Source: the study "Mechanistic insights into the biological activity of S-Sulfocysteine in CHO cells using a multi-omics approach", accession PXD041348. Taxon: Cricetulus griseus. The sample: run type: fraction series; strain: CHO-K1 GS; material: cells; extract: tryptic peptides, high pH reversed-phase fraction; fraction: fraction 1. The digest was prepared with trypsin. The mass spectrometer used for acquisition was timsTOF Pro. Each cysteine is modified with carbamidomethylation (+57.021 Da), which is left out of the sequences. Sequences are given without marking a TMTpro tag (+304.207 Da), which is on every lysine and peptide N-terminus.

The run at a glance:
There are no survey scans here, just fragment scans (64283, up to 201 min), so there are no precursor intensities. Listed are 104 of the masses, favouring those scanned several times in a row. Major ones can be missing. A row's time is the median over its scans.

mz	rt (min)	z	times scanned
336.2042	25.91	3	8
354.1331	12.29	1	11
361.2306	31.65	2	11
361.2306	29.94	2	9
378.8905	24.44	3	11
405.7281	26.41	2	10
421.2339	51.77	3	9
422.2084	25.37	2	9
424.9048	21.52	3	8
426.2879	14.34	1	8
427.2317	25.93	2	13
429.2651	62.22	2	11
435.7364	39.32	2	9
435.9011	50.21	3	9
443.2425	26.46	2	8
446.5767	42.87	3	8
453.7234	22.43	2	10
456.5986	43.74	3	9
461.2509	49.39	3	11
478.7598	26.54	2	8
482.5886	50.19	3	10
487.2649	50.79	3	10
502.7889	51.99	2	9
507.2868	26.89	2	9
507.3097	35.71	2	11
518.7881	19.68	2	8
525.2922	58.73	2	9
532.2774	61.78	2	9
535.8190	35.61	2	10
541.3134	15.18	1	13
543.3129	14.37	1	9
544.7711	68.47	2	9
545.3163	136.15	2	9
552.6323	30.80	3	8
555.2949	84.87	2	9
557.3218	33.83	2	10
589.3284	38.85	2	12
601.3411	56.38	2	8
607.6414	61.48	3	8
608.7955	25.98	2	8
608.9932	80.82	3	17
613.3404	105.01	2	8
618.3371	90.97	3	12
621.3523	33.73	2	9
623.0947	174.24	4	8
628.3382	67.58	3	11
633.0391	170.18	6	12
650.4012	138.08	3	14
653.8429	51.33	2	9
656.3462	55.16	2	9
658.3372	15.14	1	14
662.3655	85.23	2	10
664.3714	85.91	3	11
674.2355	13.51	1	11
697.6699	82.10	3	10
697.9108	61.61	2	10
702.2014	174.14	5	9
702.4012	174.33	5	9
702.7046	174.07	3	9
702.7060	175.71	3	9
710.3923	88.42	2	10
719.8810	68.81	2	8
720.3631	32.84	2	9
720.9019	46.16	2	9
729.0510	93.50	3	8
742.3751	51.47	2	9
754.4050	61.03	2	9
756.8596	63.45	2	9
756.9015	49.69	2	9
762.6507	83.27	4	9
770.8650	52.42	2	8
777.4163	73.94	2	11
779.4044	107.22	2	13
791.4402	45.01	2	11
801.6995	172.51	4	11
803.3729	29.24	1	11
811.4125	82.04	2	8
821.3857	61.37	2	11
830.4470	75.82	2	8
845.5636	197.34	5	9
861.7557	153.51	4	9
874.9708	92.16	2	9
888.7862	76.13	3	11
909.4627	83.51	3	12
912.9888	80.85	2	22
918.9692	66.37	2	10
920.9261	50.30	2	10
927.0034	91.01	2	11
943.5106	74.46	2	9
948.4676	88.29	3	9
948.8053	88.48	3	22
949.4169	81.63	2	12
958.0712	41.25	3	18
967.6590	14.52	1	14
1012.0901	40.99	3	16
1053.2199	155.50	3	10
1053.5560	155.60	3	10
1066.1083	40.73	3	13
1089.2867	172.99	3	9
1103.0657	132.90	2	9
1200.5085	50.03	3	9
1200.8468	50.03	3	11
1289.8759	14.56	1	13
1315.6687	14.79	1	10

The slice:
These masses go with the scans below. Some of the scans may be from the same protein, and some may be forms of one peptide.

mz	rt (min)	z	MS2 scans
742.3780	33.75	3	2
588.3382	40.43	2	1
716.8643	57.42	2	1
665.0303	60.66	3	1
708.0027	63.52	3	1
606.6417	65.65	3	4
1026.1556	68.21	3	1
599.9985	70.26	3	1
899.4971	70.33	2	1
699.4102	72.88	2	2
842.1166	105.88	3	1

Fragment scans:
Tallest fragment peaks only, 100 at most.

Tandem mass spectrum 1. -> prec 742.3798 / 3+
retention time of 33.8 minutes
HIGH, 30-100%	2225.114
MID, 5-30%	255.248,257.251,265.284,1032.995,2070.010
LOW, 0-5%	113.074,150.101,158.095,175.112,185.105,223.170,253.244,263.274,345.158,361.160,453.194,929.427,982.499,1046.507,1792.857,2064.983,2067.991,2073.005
Fragment annotation:
mz,ion
158.095,y1-NH3
929.427,y8
982.499,b14 2+
1792.857,y15
2225.114,precursor
Proposed peptide: QQQPRPEQPESQPESR (60%) or other (40%)
Source protein: Zinc finger protein 512 (Znf512, A0A9J7GC14), if the peptide is right

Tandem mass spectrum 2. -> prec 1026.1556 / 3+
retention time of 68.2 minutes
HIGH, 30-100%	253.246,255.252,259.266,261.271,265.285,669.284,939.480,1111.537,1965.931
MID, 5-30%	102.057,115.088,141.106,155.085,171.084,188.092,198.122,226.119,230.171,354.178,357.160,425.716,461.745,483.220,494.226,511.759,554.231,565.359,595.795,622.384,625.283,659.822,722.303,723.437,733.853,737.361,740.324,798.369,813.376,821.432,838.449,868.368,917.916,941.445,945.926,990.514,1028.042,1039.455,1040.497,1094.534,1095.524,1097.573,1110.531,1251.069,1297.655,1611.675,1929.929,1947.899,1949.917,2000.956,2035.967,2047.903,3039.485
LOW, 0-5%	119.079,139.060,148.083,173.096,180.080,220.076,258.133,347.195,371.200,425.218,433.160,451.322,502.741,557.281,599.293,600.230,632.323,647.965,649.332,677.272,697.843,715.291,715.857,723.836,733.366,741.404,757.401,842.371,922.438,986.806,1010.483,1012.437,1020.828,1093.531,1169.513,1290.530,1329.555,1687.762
Fragment annotation:
mz,ion
354.178,PQQ internal
451.322,y1
461.745,y6-NH3 2+
483.220,PQQE internal
565.359,y2
622.384,y3
649.332,y10 2+
669.284,PQQEAD internal
697.843,y11-H2O 2+
723.437,y4
733.366,y12-H2O 2+
733.853,y12-NH3 2+
798.369,y13-NH3 2+
821.432,y5-NH3
838.449,y5
922.438,b6-NH3
1010.483,y17-NH3 2+
1040.497,b7
1093.531,b8-H2O
1097.573,y8
1111.537,b8
1297.655,y10
1947.899,y16-H2O
1965.931,y16
Proposed peptide: SCTQSATAPQQEADAEASTDTGNK (90%)
Source protein: Protein kinase C-binding protein 1 isoform X1 (Zmynd8, A0A9J7GD89)

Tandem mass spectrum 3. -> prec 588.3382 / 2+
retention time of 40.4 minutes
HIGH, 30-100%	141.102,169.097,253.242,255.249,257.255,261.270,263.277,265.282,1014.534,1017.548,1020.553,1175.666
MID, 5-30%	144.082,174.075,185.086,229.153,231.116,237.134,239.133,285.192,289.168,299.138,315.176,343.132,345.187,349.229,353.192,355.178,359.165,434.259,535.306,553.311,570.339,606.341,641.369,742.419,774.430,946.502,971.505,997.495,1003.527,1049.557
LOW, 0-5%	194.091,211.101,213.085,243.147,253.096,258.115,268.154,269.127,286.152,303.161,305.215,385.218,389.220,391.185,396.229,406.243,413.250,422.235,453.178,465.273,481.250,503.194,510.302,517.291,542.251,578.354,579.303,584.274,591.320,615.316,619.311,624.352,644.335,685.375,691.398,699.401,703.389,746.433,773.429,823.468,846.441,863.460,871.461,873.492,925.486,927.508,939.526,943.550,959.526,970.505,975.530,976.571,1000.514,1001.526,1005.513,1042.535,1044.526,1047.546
Fragment annotation:
mz,ion
286.152,y2-NH3
305.215,whole tag
385.218,y3-NH3
434.259,b1
517.291,b2-H2O
535.306,b2
553.311,y5-NH3
570.339,y5
578.354,a3
606.341,b3
624.352,y6-NH3
641.369,y6
685.375,b4-H2O
703.389,b4
742.419,y7
746.433,a5
774.430,b5
873.492,b6
1175.666,precursor
Proposed peptide: ETAPAVQR (90%)
Source protein: Protein kinase C-binding protein 1 isoform X1 (Zmynd8, A0A9J7GD89)

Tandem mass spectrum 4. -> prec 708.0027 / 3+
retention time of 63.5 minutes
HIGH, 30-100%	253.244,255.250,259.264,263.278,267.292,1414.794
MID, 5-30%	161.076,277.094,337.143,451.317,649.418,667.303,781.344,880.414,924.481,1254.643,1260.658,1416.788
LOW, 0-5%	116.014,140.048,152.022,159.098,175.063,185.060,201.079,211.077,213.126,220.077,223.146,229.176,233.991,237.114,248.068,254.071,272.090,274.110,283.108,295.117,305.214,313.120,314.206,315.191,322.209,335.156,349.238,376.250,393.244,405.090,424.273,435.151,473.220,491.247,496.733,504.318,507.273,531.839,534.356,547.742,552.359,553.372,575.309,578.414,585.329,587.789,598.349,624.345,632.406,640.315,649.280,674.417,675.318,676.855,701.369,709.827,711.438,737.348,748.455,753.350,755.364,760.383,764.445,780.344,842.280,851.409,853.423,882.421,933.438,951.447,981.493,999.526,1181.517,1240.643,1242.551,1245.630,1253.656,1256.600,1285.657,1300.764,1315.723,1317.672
Fragment annotation:
mz,ion
305.214,whole tag
451.317,y1
507.273,b2
534.356,y2-H2O
552.359,y2
649.418,y3
667.303,b3
753.350,a4
764.445,y4
781.344,b4
880.414,b5
924.481,y5
933.438,b6-H2O
951.447,b6
Proposed peptide: SDCNVACSCDPTK (90%)
Source protein: Kinesin family member 4 (Kif4a, A0A8C2ME11)

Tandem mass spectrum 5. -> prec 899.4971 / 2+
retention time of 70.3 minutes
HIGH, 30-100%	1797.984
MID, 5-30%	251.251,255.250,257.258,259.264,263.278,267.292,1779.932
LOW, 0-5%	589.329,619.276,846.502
Fragment annotation:
mz,ion
846.502,b5
1797.984,precursor
Proposed peptide: NQSLVEENEK (60%) or other (40%)
Source protein: Kinesin family member 4 (Kif4a, A0A8C2ME11), if the peptide is right

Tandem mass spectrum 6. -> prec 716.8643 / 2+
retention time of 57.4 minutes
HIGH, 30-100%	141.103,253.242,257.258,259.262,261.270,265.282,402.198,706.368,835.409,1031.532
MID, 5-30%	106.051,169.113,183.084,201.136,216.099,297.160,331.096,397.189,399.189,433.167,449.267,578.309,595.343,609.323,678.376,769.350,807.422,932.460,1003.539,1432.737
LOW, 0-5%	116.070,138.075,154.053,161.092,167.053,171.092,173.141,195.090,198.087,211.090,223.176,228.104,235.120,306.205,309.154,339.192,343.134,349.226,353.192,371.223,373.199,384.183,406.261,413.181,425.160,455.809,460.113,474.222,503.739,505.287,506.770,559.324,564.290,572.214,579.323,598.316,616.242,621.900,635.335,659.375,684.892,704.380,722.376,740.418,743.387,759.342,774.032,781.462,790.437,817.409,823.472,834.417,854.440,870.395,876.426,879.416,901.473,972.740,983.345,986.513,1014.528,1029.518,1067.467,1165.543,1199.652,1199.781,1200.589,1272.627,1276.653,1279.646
Fragment annotation:
mz,ion
106.051,y1
216.099,y2-H2O
384.183,y4-H2O
402.198,y4
449.267,b2
578.309,b3
598.316,y6
678.376,a4
706.368,b4
835.409,b5
932.460,b6
1003.539,a7
1031.532,b7
Proposed peptide: GSEQEPVPAQS (99%)
Source protein: Zinc finger protein 512 (Znf512, A0A9J7GC14)

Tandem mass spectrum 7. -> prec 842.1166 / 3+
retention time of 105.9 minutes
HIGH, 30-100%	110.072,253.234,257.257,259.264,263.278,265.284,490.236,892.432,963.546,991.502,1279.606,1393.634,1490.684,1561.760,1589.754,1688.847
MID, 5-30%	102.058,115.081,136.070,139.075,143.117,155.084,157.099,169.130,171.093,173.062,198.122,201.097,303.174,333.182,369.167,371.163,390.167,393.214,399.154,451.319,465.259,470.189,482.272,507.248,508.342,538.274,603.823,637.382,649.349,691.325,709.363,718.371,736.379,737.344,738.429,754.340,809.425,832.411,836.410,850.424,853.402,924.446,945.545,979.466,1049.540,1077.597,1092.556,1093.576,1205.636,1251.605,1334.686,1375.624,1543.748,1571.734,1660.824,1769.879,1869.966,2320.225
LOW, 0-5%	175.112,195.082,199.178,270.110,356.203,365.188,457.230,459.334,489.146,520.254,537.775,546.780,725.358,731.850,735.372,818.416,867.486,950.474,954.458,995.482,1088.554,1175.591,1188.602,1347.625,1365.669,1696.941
Fragment annotation:
mz,ion
451.319,y1
482.272,y6 2+
508.342,y2
637.382,y3
649.349,b3
718.371,b4-H2O
736.379,b4
738.429,y4
832.411,b5-H2O
850.424,b5
945.545,y6-H2O
963.546,y6
979.466,b6
1077.597,y7
1092.556,b7
1188.602,b8-NH3
1205.636,b8
1334.686,b9
1769.879,b13-NH3
1869.966,b14-H2O
Proposed peptide: DTQSNELIEINPQTEGK (99%)
Source protein: Collagen alpha-1(XVI) chain (Col16a1, A0A9J7FB24)

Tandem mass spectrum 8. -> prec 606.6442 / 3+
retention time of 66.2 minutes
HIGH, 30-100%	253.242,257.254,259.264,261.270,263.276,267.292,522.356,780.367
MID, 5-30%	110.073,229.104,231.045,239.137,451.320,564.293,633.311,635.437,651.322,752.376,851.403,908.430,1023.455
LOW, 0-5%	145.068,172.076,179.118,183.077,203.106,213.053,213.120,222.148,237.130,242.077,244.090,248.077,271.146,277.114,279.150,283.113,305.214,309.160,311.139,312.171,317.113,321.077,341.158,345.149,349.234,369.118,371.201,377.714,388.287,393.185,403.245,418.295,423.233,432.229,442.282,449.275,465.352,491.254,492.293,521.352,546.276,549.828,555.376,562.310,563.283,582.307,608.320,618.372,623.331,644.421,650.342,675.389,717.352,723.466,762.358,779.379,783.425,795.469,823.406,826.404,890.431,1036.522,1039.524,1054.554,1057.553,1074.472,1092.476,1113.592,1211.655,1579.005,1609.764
Fragment annotation:
mz,ion
305.214,whole tag
449.275,b2
451.320,y1
522.356,y2
546.276,b3-H2O
564.293,b3
623.331,a4
633.311,b4-H2O
635.437,y3
651.322,b4
752.376,a5
762.358,b5-H2O
780.367,b5
795.469,y4
823.406,a6
851.403,b6
890.431,b7-H2O
908.430,b7
1023.455,b8
Proposed peptide: GSDSEAGDCIAK (99%)
Source protein: Kinesin family member 4 (Kif4a, A0A8C2ME11)

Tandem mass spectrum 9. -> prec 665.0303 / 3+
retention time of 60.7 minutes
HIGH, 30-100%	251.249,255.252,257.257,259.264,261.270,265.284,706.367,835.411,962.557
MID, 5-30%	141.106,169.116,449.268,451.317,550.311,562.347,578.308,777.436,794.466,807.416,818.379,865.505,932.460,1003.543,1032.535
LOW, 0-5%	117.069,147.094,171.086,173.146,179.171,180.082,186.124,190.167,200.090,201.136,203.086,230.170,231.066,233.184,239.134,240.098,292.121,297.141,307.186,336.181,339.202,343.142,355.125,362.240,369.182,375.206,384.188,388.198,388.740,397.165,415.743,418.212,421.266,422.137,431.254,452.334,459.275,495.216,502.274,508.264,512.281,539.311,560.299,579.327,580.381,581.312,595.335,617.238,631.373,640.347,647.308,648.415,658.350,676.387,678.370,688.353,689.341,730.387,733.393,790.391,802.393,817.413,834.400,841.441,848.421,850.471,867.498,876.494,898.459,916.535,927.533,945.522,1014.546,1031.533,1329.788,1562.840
Against scan 6, this peptide measures about 560.36 Da heavier. The peaks in common include that scan's b2, b3, b4, b5, b6 and b7. Moved by the same mass: that scan's y4 to 962.557 (y6 here).
Fragment annotation:
mz,ion
362.240,b1
384.188,PAQS internal
421.266,a2
431.254,b2-H2O
449.268,b2
451.317,y1
550.311,a3
560.299,b3-H2O
562.347,y2-NH3
578.308,b3
678.370,a4
688.353,b4-H2O
689.341,b4-NH3
706.367,b4
777.436,y4-NH3
794.466,y4
807.416,y12-H2O 2+
818.379,b5-NH3
835.411,b5
865.505,y5
932.460,b6
945.522,y6-NH3
962.557,y6
1031.533,b7
Proposed peptide: GSEQEPVPAQSQK (99%)
Source protein: Zinc finger protein 512 (Znf512, A0A9J7GC14)

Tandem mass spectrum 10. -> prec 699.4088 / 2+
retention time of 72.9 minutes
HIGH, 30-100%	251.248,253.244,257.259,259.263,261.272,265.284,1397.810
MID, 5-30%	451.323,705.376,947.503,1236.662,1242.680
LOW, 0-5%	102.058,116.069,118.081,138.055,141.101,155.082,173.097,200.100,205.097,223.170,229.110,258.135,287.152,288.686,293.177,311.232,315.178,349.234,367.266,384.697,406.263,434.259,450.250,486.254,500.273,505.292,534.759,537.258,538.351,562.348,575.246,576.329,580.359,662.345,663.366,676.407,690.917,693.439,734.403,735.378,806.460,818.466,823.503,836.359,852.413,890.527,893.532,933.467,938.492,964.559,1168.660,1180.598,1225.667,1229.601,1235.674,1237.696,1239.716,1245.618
Fragment annotation:
mz,ion
406.263,a1
434.259,b1
451.323,y1
505.292,b2
562.348,y2-H2O
576.329,b3
580.359,y2
676.407,y3-NH3
693.439,y3
705.376,b4
818.466,b5
893.532,y5
947.503,b6
964.559,y6
1397.810,precursor
Proposed peptide: EAAELEK (90%)
Source protein: Zinc finger protein 512 (Znf512, A0A9J7GC14)

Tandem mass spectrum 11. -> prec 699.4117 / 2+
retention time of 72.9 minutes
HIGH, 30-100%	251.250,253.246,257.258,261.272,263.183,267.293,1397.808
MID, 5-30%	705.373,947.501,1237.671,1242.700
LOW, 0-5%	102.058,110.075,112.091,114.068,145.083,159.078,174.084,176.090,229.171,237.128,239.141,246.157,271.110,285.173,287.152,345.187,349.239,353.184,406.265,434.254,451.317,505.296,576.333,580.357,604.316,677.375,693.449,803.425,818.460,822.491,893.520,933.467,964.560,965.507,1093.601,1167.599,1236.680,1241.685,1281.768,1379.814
The same precursor as scan 10 and at about the same time. The peaks in common include scan 10's b4, b5, b6, y1, y2, y3, y5 and y6.
Fragment annotation:
mz,ion
406.265,a1
434.254,b1
451.317,y1
505.296,b2
576.333,b3
580.357,y2
677.375,a4
693.449,y3
705.373,b4
818.460,b5
822.491,y4
893.520,y5
947.501,b6
964.560,y6
1397.808,precursor
Proposed peptide: EAAELEK (90%)
Source protein: Zinc finger protein 512 (Znf512, A0A9J7GC14)

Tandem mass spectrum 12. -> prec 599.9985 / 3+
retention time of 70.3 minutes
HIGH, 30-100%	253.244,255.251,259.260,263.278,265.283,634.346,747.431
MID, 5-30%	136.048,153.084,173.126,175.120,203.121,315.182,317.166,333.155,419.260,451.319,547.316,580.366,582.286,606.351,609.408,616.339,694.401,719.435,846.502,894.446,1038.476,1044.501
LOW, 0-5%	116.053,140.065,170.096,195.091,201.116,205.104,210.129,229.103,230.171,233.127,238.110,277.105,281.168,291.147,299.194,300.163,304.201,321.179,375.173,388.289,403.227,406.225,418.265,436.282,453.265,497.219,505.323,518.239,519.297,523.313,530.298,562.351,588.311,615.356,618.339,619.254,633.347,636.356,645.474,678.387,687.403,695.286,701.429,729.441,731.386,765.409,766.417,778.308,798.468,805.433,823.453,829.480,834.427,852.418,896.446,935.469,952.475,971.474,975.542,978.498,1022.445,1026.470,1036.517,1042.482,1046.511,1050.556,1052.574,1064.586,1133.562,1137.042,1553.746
Fragment annotation:
mz,ion
403.227,y4-H2O 2+
419.260,b1
451.319,y1
530.298,b2-NH3
547.316,b2
562.351,y2-H2O
580.366,y2
606.351,a3
616.339,b3-H2O
634.346,b3
694.401,y3
719.435,a4
747.431,b4
805.433,y4-H2O
823.453,y4
829.480,b5-NH3
846.502,b5
935.469,y5-NH3
952.475,y5
975.542,b6
Proposed peptide: NQSLVEENEK (99%)
Source protein: Kinesin family member 4 (Kif4a, A0A8C2ME11)

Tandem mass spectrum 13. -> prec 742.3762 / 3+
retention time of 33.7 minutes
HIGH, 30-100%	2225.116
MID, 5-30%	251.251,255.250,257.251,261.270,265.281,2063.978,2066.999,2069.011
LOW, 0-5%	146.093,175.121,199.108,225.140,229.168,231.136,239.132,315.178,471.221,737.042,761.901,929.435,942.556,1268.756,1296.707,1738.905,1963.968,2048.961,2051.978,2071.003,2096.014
Fragment annotation:
mz,ion
175.121,y1
471.221,y4-NH3
761.901,b10 2+
929.435,y8
942.556,b5
1296.707,b8
1963.968,b14
Proposed peptide: QQQPRPEQPESQPESR (90%)
Source protein: Zinc finger protein 512 (Znf512, A0A9J7GC14)

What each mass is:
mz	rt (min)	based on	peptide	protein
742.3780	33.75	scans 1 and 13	QQQPRPEQPESQPESR	Znf512
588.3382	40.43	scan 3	ETAPAVQR	Zmynd8
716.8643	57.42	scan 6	GSEQEPVPAQS	Znf512
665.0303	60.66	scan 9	GSEQEPVPAQSQK	Znf512
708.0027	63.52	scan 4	SDCNVACSCDPTK	Kif4a
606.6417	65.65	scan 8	GSDSEAGDCIAK	Kif4a
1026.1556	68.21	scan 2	SCTQSATAPQQEADAEASTDTGNK	Zmynd8
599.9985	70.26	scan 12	NQSLVEENEK	Kif4a
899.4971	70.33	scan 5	NQSLVEENEK (uncertain)	Kif4a, if the peptide is right
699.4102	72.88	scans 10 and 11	EAAELEK	Znf512
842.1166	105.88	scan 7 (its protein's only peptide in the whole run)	DTQSNELIEINPQTEGK	Col16a1 (rests on one peptide)

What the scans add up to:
- Scans 2 and 3: 2 peptides of Protein kinase C-binding protein 1 isoform X1 (Zmynd8, A0A9J7GD89). These scans cover residues 858-865 and 1113-1136 of its 1269 residues.
- Scans 4, 8 and 12: 3 peptides of Kinesin family member 4 (Kif4a, A0A8C2ME11). These scans cover residues 393-402, 811-822 and 1107-1119 of its 1231 residues. Scan 5 may belong here too.
- Scans 6, 9, 10, 11 and 13: 4 peptides of Zinc finger protein 512 (Znf512, A0A9J7GC14). These scans cover residues 283-289, 511-526 and 545-557 of its 570 residues. Scan 1 may belong here too.